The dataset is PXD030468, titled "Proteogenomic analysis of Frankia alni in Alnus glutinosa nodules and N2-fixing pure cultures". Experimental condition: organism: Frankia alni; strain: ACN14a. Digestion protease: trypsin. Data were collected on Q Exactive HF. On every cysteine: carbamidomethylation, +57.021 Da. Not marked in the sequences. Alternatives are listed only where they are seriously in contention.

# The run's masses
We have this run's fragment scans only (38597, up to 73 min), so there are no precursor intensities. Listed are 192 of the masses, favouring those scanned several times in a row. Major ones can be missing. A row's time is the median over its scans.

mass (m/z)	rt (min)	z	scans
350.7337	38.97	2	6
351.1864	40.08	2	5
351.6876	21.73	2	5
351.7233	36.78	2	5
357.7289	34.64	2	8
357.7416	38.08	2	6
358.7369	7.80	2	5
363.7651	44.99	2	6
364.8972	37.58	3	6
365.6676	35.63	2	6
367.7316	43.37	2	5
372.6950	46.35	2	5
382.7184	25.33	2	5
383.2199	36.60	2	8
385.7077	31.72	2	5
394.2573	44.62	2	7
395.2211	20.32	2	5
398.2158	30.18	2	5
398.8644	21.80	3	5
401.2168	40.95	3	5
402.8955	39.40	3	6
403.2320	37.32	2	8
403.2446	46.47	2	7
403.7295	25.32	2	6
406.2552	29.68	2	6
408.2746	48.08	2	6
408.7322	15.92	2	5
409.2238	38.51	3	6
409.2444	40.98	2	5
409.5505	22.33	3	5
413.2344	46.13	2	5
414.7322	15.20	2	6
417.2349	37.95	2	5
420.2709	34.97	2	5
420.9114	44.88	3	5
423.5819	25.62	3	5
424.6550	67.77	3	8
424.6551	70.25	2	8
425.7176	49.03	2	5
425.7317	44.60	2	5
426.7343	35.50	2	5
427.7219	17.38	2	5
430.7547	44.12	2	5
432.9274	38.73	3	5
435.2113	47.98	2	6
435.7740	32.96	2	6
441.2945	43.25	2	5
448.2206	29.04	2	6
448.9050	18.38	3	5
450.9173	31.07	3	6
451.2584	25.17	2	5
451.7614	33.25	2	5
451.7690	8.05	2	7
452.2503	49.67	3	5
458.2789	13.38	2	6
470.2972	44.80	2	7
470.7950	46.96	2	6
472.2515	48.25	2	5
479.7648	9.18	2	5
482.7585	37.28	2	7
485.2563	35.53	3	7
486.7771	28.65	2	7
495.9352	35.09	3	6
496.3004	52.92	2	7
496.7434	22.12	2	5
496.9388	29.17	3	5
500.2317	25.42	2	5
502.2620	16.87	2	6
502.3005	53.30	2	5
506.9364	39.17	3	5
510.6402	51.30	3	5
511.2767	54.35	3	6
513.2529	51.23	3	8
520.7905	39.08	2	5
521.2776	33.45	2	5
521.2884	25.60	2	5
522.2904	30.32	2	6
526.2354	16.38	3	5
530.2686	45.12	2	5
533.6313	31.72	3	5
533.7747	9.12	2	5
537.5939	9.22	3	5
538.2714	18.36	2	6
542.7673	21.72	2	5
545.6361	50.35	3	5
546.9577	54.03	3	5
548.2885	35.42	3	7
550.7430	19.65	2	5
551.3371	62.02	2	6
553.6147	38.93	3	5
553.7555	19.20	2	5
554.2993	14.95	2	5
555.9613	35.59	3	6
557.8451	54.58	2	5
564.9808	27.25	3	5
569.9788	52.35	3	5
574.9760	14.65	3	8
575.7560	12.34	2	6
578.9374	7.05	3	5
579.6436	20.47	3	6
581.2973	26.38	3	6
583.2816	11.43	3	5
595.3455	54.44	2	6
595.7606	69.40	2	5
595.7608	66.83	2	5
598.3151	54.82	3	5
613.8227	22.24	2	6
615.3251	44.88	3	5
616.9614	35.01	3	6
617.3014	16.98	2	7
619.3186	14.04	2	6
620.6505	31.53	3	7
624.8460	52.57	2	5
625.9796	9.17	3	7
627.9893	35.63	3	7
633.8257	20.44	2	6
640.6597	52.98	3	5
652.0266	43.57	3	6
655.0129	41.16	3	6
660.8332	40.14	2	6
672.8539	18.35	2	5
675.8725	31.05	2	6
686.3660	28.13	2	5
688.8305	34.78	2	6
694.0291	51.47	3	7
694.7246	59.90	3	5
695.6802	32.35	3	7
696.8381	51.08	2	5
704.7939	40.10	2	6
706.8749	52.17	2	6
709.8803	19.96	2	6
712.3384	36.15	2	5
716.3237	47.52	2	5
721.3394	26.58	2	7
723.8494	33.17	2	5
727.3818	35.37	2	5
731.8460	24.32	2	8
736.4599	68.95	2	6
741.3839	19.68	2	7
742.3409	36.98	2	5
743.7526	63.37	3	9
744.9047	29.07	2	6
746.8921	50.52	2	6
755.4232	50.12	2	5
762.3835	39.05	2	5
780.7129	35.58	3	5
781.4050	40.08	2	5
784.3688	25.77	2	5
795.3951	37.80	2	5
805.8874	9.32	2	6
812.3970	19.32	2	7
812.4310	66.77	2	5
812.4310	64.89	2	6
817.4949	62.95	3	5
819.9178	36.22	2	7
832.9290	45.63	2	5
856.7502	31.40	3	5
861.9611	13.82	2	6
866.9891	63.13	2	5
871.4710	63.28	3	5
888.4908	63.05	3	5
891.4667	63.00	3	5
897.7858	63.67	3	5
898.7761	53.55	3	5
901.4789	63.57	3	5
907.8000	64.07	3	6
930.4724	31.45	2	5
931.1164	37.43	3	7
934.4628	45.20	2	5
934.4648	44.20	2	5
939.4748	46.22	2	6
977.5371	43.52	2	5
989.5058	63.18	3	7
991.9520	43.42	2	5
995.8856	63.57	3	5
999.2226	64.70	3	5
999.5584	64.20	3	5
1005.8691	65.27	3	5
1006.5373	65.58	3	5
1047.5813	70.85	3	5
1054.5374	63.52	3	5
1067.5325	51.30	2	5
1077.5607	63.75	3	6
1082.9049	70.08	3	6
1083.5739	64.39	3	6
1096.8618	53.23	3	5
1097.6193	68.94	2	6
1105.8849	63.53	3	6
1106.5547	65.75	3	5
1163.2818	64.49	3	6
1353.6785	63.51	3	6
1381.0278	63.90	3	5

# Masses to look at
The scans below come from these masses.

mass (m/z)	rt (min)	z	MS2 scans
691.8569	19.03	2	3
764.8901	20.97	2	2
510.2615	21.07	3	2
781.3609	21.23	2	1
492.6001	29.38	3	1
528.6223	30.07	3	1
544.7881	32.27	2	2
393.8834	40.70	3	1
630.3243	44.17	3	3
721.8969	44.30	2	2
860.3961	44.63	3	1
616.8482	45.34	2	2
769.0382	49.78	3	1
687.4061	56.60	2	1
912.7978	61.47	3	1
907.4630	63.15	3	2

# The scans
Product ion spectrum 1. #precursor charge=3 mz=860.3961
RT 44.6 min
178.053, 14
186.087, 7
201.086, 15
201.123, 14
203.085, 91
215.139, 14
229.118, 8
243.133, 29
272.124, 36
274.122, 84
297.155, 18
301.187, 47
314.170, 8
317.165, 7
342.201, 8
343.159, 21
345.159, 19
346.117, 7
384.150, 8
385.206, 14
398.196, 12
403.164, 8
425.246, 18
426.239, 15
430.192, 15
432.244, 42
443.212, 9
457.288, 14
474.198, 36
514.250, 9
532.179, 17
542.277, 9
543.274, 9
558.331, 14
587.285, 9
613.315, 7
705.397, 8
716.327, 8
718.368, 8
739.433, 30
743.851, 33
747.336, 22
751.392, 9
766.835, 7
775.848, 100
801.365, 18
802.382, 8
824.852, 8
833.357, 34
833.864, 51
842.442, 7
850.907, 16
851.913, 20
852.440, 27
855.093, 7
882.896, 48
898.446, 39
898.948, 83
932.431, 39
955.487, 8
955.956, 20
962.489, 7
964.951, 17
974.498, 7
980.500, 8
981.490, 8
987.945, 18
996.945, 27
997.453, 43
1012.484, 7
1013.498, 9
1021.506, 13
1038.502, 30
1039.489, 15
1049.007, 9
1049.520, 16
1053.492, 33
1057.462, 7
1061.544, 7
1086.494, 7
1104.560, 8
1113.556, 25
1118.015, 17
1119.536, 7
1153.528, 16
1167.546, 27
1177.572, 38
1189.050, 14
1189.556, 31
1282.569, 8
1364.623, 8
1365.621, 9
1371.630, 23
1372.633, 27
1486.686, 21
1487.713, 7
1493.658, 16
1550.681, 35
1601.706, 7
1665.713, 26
Best candidate: AMAAEIEVVDGPNDEGEM(+15.99)FTRPGK
P(correct): 99%
Alternatives: -
Peak annotations:
mz,ion
775.848,y_14++
203.085,b_2
274.122,b_3
833.864,y_15++ iso1
882.896,y_16++
301.187,y_3
997.453,y_18++ iso1
932.431,y_17++
474.198,b_5
272.124,int. AAE
1550.681,y_14
833.357,y_15++
1053.492,y_19++
743.851,y_14-CH4SO++
1189.556,y_22++ iso1
1038.502,y_9
243.133,int. EI
852.440,y_7
996.945,y_18++
1167.546,y_10
1665.713,y_15
747.336,y_13++
1486.686,y_14-CH4SO
345.159,b_4
987.945,y_18-H2O++
801.365,y_15-CH4SO++
964.951,y_18-CH4SO++
1118.015,y_20++
1153.528,y_21++
1493.658,y_13
201.086,int. AE
457.288,y_4
385.206,int. AAEI
1189.050,y_22++
201.123,int. EV-CO
558.331,y_5
215.139,int. EI-CO
443.212,int. AEIE
587.285,b_6
705.397,y_6
824.852,y_15-NH3++
403.164,int. MAAE
342.201,int. IEV
229.118,int. EV
981.490,y_8
716.327,b_7
384.150,int. DGPN
314.170,int. AEI
1282.569,y_11
974.498,y_9-CH4SO
1601.706,y_15-CH4SO
317.165,a_4
766.835,y_14-H2O++

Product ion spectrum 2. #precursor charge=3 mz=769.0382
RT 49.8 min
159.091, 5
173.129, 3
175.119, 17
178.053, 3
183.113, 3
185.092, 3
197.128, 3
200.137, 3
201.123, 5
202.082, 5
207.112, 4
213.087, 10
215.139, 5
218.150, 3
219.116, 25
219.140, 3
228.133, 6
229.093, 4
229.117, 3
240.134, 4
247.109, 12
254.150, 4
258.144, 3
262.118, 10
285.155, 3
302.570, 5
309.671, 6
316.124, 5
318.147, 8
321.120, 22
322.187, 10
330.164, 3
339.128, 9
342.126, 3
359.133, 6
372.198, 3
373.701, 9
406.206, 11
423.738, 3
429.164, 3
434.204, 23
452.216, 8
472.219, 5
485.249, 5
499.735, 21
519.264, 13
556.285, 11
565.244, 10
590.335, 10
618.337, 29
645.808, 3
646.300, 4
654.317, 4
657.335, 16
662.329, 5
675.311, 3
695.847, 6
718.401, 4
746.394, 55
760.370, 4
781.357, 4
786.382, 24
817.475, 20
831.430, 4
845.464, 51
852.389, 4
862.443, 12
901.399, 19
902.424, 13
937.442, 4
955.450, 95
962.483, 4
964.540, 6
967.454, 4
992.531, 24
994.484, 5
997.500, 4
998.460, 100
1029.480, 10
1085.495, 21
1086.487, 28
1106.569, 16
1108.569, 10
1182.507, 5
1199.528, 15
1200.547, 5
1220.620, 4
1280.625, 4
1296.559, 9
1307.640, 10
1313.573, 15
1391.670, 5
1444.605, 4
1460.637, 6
Best candidate: RSQFVQVFNNSPDETAYFR
P(correct): 99%
Alternatives: -
Peak annotations:
mz,ion
998.460,y_8
746.394,b_6
845.464,b_7
618.337,b_5
992.531,b_8
786.382,y_6
1085.495,y_9
499.735,y_8++
901.399,y_7
175.119,y_1
657.335,y_5
1106.569,b_9
1313.573,y_11
1199.528,y_10
519.264,b_4
902.424,b_16-NH3++
556.285,y_4
1307.640,b_11
213.087,int. PD
262.118,int. FN
322.187,y_2
590.335,a_5
373.701,b_6++
1296.559,y_11-NH3
309.671,b_5++
1460.637,y_12
228.133,int. VQ
964.540,a_8
1182.507,y_10-NH3
485.249,y_3
316.124,int. NNS
202.082,int. NS
718.401,a_6
967.454,y_16++
229.093,int. NN
760.370,b_13++
1220.620,b_10
654.317,b_11++
372.198,b_3
645.808,b_11-NH3++
200.137,int. VQ-CO
429.164,int. SPDE
185.092,int. SP
342.126,int. PDE

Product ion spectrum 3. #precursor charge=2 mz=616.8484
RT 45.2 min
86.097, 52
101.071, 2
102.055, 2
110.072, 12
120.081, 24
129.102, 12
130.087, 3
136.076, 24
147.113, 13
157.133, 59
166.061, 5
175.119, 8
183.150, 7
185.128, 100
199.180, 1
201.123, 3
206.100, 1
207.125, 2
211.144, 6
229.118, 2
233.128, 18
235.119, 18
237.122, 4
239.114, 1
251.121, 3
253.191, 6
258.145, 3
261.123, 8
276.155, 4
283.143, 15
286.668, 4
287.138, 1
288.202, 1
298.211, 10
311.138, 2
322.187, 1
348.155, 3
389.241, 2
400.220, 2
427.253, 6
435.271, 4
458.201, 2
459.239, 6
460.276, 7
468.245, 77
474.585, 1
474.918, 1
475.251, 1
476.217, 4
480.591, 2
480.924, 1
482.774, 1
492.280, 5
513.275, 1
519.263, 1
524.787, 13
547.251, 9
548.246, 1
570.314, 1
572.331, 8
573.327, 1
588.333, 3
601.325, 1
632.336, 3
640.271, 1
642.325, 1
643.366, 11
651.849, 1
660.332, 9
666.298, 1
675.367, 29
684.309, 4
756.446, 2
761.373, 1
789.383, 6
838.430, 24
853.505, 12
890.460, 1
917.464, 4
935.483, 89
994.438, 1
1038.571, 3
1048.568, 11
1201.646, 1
Best candidate: AILPYSQALEK
P(correct): 99%
Alternatives: -
Peak annotations:
mz,ion
185.128,b_2
935.483,y_8
468.245,y_8++
157.133,a_2
86.097,Imm-L/I
675.367,y_6
136.076,Imm-Y
838.430,y_7
233.128,int. PY-CO
147.113,y_1
524.787,y_9++
129.102,y_1-H2O
1048.568,y_9
298.211,b_3
547.251,int. PYSQA
660.332,int. PYSQAL
261.123,int. PY
460.276,y_4
183.150,int. LP-CO
211.144,int. LP
459.239,y_8-H2O++
276.155,y_2
476.217,int. PYSQ
917.464,y_8-H2O
588.333,y_5
130.087,y_1-NH3
348.155,int. PYS
258.145,y_2-H2O
101.071,Imm-Q
389.241,y_3
102.055,Imm-E
400.220,int. SQAL

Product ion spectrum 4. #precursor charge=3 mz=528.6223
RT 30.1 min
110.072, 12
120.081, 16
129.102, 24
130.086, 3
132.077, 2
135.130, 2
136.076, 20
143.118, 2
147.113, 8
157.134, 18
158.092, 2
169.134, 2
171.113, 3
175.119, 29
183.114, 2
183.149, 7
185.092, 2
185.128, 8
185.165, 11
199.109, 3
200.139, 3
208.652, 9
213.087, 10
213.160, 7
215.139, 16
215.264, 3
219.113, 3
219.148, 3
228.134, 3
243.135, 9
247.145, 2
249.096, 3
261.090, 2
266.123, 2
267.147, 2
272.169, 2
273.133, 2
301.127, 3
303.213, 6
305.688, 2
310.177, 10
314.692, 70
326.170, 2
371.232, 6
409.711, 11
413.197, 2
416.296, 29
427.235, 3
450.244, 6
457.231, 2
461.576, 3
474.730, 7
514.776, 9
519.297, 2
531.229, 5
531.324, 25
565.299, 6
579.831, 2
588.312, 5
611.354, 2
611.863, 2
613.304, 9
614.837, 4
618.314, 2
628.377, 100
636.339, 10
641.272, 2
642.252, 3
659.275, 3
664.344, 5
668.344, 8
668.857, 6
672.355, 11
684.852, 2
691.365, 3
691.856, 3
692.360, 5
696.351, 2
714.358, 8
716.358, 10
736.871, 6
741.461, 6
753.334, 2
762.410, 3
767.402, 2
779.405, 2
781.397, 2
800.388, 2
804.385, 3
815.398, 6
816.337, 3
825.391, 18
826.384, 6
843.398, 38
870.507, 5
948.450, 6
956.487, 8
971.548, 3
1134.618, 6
Best candidate: ALQHYTELPDIKR
P(correct): 99%
Alternatives: -
Peak annotations:
mz,ion
628.377,y_5
314.692,y_5++
843.398,b_7
175.119,y_1
416.296,y_3
531.324,y_4
136.076,Imm-Y
157.134,a_2
825.391,b_7-H2O
215.139,int. EL-CO
110.072,Imm-H
636.339,y_10++
213.087,int. PD
243.135,int. EL
613.304,b_5
208.652,y_3++
714.358,b_6
956.487,b_8
185.128,b_2
741.461,y_6
303.213,y_2
450.244,b_4
1134.618,y_9
371.232,y_6++
815.398,a_7
870.507,y_7
691.365,y_11-H2O++
301.127,int. HY
427.235,y_7-NH3++
200.139,y_3-NH3++
691.856,y_11-NH3++
971.548,y_8
413.197,b_7-H2O++
305.688,y_5-H2O++
611.354,y_5-NH3
696.351,b_6-H2O
273.133,int. HY-CO
185.092,int. PD-CO
326.170,int. LPD
266.123,int. QH
158.092,y_1-NH3

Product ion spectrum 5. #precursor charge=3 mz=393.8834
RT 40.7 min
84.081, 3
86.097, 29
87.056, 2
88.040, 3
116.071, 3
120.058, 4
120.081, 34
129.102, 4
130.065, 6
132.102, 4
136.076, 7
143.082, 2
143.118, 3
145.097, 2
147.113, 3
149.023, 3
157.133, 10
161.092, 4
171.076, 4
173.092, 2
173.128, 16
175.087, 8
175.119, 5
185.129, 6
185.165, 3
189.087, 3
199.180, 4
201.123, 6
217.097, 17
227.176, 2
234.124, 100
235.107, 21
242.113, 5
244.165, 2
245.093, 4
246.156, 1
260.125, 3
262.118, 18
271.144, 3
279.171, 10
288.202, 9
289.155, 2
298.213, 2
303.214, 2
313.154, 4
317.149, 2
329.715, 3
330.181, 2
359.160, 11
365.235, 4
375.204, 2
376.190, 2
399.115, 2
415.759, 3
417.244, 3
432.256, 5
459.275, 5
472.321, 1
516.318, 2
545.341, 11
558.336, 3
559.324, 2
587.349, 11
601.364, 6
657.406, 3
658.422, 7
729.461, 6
Best candidate: DFSTAILERK
P(correct): 99%
Alternatives: -
Peak annotations:
mz,ion
120.081,Imm-F
86.097,Imm-L/I
235.107,a_2
545.341,y_4
658.422,y_5
729.461,y_6
242.113,int. STA-H2O
459.275,y_8++
432.256,y_3
365.235,y_6++
129.102,y_1-H2O
245.093,b_2-H2O
84.081,Imm-K-NH3
260.125,int. STA
415.759,y_7++
88.040,a_1
147.113,y_1
329.715,y_5++
303.214,y_2
298.213,int. AIL

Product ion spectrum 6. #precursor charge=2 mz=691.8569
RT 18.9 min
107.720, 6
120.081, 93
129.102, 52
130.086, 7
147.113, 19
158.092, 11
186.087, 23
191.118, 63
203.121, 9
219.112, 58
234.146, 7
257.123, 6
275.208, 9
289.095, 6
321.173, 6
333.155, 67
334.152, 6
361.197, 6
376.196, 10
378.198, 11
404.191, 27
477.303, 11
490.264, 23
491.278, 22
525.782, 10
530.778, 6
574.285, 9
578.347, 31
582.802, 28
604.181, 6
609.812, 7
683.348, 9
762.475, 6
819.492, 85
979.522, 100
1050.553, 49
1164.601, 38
Best candidate: FANACGAITTTKK
P(correct): 99%
Alternatives: -
Peak annotations:
mz,ion
979.522,y_9
120.081,Imm-F
819.492,y_8
333.155,b_3
191.118,a_2
219.112,b_2
129.102,y_1-H2O
1050.553,y_10
1164.601,y_11
578.347,y_5
582.802,y_11++
404.191,b_4
490.264,y_9++
186.087,int. AN
147.113,y_1
477.303,y_4
158.092,int. AN-CO
525.782,y_10++
376.196,a_4
574.285,y_11-NH3++
275.208,y_2
683.348,p-NH3++
130.086,y_1-NH3
762.475,y_7
289.095,int. ACG
257.123,int. ANA

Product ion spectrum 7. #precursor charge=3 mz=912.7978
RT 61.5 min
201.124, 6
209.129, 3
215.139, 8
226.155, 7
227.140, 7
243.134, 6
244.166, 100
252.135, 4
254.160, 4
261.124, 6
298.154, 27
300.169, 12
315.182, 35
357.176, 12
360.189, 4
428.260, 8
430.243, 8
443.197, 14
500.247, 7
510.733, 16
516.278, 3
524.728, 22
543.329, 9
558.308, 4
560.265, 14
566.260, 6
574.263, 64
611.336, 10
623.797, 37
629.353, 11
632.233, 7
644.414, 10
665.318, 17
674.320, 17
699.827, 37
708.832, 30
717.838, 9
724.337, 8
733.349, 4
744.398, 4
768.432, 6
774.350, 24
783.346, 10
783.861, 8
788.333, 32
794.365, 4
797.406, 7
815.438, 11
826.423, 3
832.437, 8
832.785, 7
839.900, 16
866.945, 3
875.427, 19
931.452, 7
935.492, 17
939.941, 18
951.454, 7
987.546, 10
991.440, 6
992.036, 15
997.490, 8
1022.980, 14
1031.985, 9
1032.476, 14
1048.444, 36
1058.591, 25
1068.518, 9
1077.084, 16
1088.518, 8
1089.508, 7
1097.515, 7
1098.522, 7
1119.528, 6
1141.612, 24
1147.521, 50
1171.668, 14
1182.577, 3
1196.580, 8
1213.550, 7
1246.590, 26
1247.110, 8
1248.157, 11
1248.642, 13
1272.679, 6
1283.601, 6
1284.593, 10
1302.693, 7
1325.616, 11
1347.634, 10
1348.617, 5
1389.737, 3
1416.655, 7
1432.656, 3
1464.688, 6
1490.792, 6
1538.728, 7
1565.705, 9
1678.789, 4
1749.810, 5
Best candidate: RPASNM(+15.99)DPYVVTSMIAETTIIWKP
P(correct): 50%
Alternatives: RPASNM(+15.99)DPYVVTSMIAETTILWKP, probability 50%
The I/L forms fit the peaks equally well.
Peak annotations for the first candidate:
mz,ion
244.166,y_2
574.263,b_10++
1147.521,b_10
623.797,b_11++
1048.444,b_9
315.182,int. WK
788.333,b_7
708.832,b_13-H2O++
1246.590,b_11
1058.591,y_9
774.350,b_14-H2O++
524.728,b_9++
875.427,b_16++
939.941,b_17++
674.320,b_12++
665.318,b_12-H2O++
839.900,b_15++
443.197,b_8++
1032.476,b_19-NH3++
1171.668,y_10
300.169,int. IW
1347.634,b_12
987.546,y_8
1031.985,b_19-H2O++
717.838,b_13++
543.329,y_4
1565.705,b_14
724.337,b_7-CH4SO
1088.518,b_20-H2O++
215.139,int. TI
430.243,y_3
1247.110,b_22++
1416.655,b_13-H2O
632.233,int. PASNM(+15.99)D
226.155,y_2-H2O
227.140,y_2-NH3
1097.515,b_20++
261.124,int. PY
1119.528,a_10
1490.792,y_13
201.124,int. VT
1749.810,b_16
1678.789,b_15
254.160,b_2
360.189,int. PYV
1389.737,y_12
Another precursor seems to contribute: NATNVEQAFMAMAADIK [z=2] - b_5 500.247, y_10 1068.518, y_11 1196.580, y_12 1325.616, y_14 1538.728

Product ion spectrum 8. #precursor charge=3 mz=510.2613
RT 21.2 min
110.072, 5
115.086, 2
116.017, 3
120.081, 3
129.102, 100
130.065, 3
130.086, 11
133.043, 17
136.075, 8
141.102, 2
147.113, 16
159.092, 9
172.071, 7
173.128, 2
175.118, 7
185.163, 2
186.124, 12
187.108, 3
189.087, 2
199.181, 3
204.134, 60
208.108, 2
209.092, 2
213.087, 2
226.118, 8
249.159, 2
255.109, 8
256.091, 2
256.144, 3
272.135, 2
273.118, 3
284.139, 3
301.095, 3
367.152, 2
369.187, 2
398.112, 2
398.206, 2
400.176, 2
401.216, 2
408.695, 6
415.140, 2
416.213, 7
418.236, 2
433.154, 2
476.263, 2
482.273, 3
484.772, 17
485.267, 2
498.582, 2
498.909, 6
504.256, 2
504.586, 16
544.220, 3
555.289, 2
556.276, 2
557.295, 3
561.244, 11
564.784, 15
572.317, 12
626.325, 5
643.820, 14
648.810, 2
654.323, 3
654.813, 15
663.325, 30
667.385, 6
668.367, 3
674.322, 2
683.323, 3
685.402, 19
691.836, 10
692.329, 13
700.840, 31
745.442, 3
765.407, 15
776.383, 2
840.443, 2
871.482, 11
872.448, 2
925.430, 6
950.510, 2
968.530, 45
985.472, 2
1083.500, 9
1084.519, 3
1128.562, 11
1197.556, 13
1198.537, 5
Best candidate: KNGTCPWLRPDGK
P(correct): 99%
Alternatives: -
Peak annotations:
mz,ion
129.102,y_1-H2O
204.134,y_2
968.530,y_8
700.840,y_12++
663.325,b_11++
685.402,y_6
133.043,Imm-C(cam)
484.772,y_8++
504.586,p-NH3+++
147.113,y_1
765.407,int. PWLRPD
654.813,b_11-NH3++
564.784,y_9++
643.820,y_11++
692.329,y_12-NH3++
186.124,y_2-H2O
572.317,y_5
1128.562,y_9
871.482,y_7
561.244,b_5
130.086,y_1-NH3
691.836,b_12++
159.092,Imm-W
255.109,int. NGT-H2O
226.118,b_2-NH3
172.071,int. NG
416.213,y_4
667.385,y_6-H2O
683.323,b_12-NH3++
482.273,int. LRPD
668.367,y_6-NH3
284.139,int. PW
273.118,int. NGT
256.144,int. PW-CO
187.108,y_2-NH3
654.323,b_11-H2O++
544.220,b_5-NH3
556.276,y_9-NH3++
369.187,int. RPD
950.510,y_8-H2O
555.289,y_5-NH3
213.087,int. PD
476.263,y_8-NH3++
504.256,p-H2O+++
398.206,y_4-H2O
401.216,b_4

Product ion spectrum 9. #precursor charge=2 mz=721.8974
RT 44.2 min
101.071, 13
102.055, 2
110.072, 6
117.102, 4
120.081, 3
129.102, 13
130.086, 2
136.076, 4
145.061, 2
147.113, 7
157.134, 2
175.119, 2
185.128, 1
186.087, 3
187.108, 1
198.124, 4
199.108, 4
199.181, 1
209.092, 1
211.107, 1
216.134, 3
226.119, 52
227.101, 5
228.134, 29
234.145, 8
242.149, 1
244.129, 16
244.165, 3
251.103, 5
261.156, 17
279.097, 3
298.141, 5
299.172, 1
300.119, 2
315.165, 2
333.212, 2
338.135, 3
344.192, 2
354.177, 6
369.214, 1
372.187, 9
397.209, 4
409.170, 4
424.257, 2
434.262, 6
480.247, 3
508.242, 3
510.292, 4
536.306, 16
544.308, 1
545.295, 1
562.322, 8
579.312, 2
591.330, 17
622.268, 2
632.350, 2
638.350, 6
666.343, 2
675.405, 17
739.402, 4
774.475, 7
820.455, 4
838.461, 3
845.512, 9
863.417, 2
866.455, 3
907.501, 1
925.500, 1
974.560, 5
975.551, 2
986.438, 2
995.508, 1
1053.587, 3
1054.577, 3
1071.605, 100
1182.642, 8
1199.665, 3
Best candidate: no peptide assigned

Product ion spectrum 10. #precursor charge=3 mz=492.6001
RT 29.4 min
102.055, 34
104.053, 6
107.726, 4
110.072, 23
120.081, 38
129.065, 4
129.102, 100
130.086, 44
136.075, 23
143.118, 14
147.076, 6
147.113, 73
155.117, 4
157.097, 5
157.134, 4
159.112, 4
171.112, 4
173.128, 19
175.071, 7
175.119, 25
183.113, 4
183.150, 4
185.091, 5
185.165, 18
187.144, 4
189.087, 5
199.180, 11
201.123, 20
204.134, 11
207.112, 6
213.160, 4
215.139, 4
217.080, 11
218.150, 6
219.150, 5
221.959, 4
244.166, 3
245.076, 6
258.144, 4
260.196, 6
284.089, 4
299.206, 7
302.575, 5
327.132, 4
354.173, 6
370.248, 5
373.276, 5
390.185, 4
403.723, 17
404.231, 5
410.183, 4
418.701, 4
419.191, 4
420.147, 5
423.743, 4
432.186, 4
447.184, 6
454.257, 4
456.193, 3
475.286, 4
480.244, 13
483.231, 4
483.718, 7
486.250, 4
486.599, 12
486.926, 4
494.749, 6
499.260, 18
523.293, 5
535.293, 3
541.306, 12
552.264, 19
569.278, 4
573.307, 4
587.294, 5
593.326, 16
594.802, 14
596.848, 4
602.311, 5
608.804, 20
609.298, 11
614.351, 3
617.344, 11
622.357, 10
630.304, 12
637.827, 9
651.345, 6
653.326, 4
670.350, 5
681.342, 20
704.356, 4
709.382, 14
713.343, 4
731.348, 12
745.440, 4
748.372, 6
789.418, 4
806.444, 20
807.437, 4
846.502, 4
Best candidate: DRGIGMTKEDLIK
P(correct): 99%
Alternatives: -
Peak annotations:
mz,ion
129.102,y_1-H2O
147.113,y_1
130.086,y_1-NH3
102.055,Imm-E
608.804,b_11++
552.264,b_10++
499.260,b_5
731.348,b_7
486.599,p-H2O+++
630.304,b_6
617.344,y_5
260.196,y_2
104.053,Imm-M
494.749,b_9++
602.311,a_6
373.276,y_3
745.440,y_6
486.926,p-NH3+++
846.502,y_7
423.743,y_7++
713.343,b_7-H2O
454.257,y_12+++
187.144,y_3++

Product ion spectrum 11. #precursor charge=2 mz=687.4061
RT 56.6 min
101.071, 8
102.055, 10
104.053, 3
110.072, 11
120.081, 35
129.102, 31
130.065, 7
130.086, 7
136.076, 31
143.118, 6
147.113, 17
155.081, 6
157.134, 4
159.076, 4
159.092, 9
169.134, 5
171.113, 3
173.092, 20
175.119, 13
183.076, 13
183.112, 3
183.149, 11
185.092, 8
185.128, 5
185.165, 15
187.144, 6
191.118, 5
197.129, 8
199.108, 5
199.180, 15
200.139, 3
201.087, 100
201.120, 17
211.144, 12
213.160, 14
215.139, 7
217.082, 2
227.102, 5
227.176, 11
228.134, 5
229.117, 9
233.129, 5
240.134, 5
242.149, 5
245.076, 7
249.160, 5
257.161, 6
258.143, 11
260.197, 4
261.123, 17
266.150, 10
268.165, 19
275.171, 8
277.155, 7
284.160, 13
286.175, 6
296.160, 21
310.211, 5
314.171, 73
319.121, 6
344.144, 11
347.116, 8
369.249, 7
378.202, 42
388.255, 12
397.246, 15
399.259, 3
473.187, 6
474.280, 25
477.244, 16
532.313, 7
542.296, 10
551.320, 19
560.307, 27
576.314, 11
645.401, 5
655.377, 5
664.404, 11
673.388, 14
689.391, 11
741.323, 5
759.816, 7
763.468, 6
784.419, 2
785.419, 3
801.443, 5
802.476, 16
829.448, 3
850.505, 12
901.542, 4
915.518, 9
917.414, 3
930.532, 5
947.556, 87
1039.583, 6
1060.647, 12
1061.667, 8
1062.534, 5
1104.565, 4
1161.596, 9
Best candidate: EAILPSVLYIQK
P(correct): 99%
Alternatives: -
Peak annotations:
mz,ion
201.087,b_2
947.556,y_8
314.171,b_3
129.102,y_1-H2O
136.076,Imm-Y
560.307,int. PSVLY
474.280,y_8++
296.160,b_3-H2O
173.092,a_2
551.320,y_4
147.113,y_1
185.165,int. VL-CO
397.246,int. LPSV
199.180,int. IL-CO
213.160,int. VL
673.388,int. PSVLYI
183.076,b_2-H2O
284.160,int. PSV
1060.647,y_9
388.255,y_3
211.144,int. LP
850.505,y_7
664.404,y_5
183.149,int. LP-CO
227.176,int. IL
258.143,y_2-NH3
266.150,int. PSV-H2O
102.055,a_1
185.092,int. PS
275.171,y_2
101.071,Imm-Q
130.086,y_1-NH3
277.155,int. LY
286.175,a_3
257.161,y_2-H2O
763.468,y_6
249.160,int. LY-CO
242.149,int. IQ
185.128,int. AI
930.532,y_8-NH3
157.134,int. AI-CO

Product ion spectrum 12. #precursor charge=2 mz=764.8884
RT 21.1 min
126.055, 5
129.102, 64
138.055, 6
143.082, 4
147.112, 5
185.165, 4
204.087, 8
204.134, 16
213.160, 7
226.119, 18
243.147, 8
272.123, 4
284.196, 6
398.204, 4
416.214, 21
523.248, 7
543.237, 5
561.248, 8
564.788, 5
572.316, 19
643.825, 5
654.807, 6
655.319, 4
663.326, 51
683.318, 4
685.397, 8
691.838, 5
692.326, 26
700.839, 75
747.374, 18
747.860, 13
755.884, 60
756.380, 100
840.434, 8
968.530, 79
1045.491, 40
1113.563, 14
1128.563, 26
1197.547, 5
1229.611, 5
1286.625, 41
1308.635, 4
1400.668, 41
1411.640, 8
Same neutral mass as scan 8, at another charge and at about the same time. Shared peaks include that scan's y_4, y_5, y_6, y_8, y_9, y_9++, y_11++ and y_12++.
Best candidate: KNGTCPWLRPDGK
P(correct): 99%
Alternatives: -
Peak annotations:
mz,ion
756.380,p-NH3++
968.530,y_8
700.839,y_12++
129.102,y_1-H2O
755.884,p-H2O++
663.326,b_11++
1286.625,y_11
1400.668,y_12
1128.563,y_9
692.326,y_12-NH3++
416.214,y_4
572.316,y_5
226.119,b_2-NH3
204.134,y_2
1113.563,b_9
243.147,b_2
561.248,b_5
685.397,y_6
654.807,b_11-NH3++
691.838,b_12++
1229.611,y_10
147.112,y_1
543.237,b_5-H2O
643.825,y_11++
564.788,y_9++
1308.635,b_11-NH3
683.318,b_12-NH3++
398.204,y_4-H2O

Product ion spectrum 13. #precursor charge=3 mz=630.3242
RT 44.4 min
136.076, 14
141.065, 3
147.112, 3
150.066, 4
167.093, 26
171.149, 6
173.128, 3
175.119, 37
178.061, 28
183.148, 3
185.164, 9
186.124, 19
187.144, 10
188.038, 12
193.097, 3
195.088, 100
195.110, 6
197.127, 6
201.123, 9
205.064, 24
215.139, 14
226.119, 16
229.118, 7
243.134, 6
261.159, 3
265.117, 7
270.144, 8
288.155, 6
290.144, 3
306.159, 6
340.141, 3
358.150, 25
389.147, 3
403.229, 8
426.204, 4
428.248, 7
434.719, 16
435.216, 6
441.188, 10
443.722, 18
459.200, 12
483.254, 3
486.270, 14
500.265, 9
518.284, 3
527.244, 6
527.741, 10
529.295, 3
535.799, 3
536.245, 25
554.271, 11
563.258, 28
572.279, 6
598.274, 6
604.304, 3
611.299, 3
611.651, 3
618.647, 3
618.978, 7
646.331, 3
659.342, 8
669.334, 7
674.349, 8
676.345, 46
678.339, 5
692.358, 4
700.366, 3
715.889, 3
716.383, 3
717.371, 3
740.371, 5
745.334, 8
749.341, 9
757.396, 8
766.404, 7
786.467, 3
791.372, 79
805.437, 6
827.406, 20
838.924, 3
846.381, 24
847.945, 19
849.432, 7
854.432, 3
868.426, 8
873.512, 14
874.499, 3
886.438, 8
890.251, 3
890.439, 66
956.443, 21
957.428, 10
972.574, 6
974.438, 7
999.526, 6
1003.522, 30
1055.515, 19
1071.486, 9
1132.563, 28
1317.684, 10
Best candidate: GHYTIGKEIVDLCLDR
P(correct): 99%
Alternatives: -
Peak annotations:
mz,ion
195.088,b_2
791.372,y_6
890.439,y_7
676.345,y_5
175.119,y_1
1003.522,y_8
1132.563,y_9
563.258,y_4
167.093,a_2
358.150,b_3
186.124,int. GK
847.945,y_14++
443.722,b_8++
434.719,b_8-H2O++
136.076,Imm-Y
215.139,int. TI
459.200,b_4
554.271,b_5-H2O
187.144,int. TI-CO
1317.684,y_11
441.188,b_4-H2O
500.265,b_9++
201.123,int. DL-CO
886.438,b_8
757.396,b_7
403.229,y_3
868.426,b_8-H2O
659.342,y_11++
766.404,y_13++
428.248,int. IGKE
265.117,int. YT
229.118,int. DL
572.279,b_5
435.216,b_8-NH3++
243.134,int. EI
999.526,b_9
197.127,int. TI-H2O
740.371,b_7-NH3
838.924,y_14-H2O++
611.299,b_6-H2O
715.889,y_12++
290.144,y_2
340.141,b_3-H2O
389.147,int. DLC

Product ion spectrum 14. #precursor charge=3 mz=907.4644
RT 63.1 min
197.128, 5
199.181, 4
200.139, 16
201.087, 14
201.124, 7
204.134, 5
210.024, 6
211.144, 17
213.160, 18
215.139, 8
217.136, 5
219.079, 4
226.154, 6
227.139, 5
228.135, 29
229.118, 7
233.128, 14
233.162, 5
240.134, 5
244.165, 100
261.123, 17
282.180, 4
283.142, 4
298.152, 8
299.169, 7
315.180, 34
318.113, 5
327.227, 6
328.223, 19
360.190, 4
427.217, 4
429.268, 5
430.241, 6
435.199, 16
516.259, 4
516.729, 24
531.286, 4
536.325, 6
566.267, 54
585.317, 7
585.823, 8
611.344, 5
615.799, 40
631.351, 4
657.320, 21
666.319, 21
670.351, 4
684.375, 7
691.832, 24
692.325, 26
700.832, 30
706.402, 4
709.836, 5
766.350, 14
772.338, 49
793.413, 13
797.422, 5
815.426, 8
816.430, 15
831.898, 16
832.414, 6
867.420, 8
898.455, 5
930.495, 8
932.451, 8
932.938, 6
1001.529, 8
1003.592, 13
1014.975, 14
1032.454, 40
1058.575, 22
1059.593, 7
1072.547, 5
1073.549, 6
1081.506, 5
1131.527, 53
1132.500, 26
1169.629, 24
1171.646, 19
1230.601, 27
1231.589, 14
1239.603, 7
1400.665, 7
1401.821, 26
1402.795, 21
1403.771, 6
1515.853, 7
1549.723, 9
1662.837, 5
Best candidate: RPASNMDPYVVTSMIAETTIIWKP
P(correct): 50%
Alternatives: RPASNMDPYVVTSMIAETTILWKP, probability 50%
The I/L forms fit the peaks equally well.
Peak annotations for the first candidate:
mz,ion
244.165,y_2
566.267,b_10++
1131.527,b_10
772.338,b_7
615.799,b_11++
1032.454,b_9
315.180,int. WK
700.832,b_13-H2O++
1230.601,b_11
516.729,b_9++
1058.575,y_9
666.319,b_12++
657.320,b_6
328.223,int. TII
261.123,int. PY
831.898,b_15++
435.199,b_8++
766.350,b_14-H2O++
201.087,int. AE
233.128,int. PY-CO
1549.723,b_14
215.139,int. TI
867.420,b_16++
201.124,int. VT
1400.665,b_13-H2O
430.241,y_3
226.154,y_2-H2O
197.128,int. TI-H2O
429.268,int. TTII
227.139,y_2-NH3
709.836,b_13++
219.079,int. SM
360.190,int. PYV

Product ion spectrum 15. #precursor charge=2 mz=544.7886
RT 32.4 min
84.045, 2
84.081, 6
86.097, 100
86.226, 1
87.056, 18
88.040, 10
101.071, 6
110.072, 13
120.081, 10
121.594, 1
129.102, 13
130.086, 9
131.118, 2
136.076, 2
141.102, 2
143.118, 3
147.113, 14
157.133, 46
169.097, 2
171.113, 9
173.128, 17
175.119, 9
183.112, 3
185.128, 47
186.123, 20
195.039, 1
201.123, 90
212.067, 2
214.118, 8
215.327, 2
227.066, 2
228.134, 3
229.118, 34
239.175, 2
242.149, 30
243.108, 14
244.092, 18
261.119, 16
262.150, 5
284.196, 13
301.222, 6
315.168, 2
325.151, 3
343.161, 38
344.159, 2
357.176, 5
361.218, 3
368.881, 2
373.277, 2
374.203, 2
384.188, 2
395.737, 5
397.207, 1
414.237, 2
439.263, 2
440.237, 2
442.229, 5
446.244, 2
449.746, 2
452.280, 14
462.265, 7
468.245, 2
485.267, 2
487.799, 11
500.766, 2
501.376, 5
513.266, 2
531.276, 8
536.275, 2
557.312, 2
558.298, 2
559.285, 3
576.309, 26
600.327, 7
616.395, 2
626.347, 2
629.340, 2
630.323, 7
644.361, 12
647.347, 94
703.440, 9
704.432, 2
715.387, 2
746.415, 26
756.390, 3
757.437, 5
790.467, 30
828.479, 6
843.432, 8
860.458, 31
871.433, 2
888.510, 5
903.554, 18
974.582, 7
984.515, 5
Best candidate: NIDVANTVSR
P(correct): 99%
Alternatives: -
Peak annotations:
mz,ion
86.097,Imm-L/I
647.347,y_6
343.161,b_3
746.415,y_7
576.309,y_5
87.056,a_1
88.040,Imm-D
175.119,y_1
843.432,y_8-H2O
630.323,y_6-NH3
462.265,y_4
442.229,b_4
262.150,y_2
228.134,b_2
361.218,y_3
325.151,b_3-H2O
559.285,y_5-NH3
536.275,p-NH3++
315.168,a_3
513.266,b_5
629.340,y_6-H2O
414.237,a_4
558.298,y_5-H2O

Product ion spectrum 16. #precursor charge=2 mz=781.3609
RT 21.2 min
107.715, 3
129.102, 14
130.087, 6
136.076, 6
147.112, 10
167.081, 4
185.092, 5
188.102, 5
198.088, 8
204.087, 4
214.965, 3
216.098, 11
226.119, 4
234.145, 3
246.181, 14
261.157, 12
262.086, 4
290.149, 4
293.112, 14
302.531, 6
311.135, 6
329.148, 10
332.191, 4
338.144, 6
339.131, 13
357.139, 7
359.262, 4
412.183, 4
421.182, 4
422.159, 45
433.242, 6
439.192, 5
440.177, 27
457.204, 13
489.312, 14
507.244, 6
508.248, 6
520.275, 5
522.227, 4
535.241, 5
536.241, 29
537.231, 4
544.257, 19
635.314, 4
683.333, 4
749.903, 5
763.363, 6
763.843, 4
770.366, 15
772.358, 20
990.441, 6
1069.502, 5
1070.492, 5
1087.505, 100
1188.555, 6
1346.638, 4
Best candidate: QSGTTPGYSYSTANK
P(correct): 99%
Alternatives: -
Peak annotations:
mz,ion
1087.505,y_10
772.358,p-H2O++
544.257,y_10++
770.366,y_7
129.102,y_1-H2O
457.204,b_5-H2O
261.157,y_2
216.098,b_2
147.112,y_1
198.088,b_2-H2O
357.139,b_4-NH3
1188.555,y_11
136.076,Imm-Y
130.087,y_1-NH3
990.441,y_9
433.242,y_4
535.241,y_10-H2O++
1070.492,y_10-NH3
188.102,a_2
520.275,y_5
1069.502,y_10-H2O
683.333,y_6
1346.638,y_13
332.191,y_3

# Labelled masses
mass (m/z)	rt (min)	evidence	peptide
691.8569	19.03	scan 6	FANACGAITTTKK
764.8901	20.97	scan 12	KNGTCPWLRPDGK
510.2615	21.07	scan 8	KNGTCPWLRPDGK
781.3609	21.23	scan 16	QSGTTPGYSYSTANK
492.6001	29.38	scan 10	DRGIGMTKEDLIK
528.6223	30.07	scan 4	ALQHYTELPDIKR
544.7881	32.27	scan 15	NIDVANTVSR
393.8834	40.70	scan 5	DFSTAILERK
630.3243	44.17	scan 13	GHYTIGKEIVDLCLDR
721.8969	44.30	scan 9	no label
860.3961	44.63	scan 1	AMAAEIEVVDGPNDEGEM(+15.99)FTRPGK
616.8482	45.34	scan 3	AILPYSQALEK
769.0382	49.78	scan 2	RSQFVQVFNNSPDETAYFR
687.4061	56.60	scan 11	EAILPSVLYIQK
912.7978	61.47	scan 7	RPASNM(+15.99)DPYVVTSMIAETTIIWKP (I or L uncertain)
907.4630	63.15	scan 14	RPASNMDPYVVTSMIAETTIIWKP (I or L uncertain)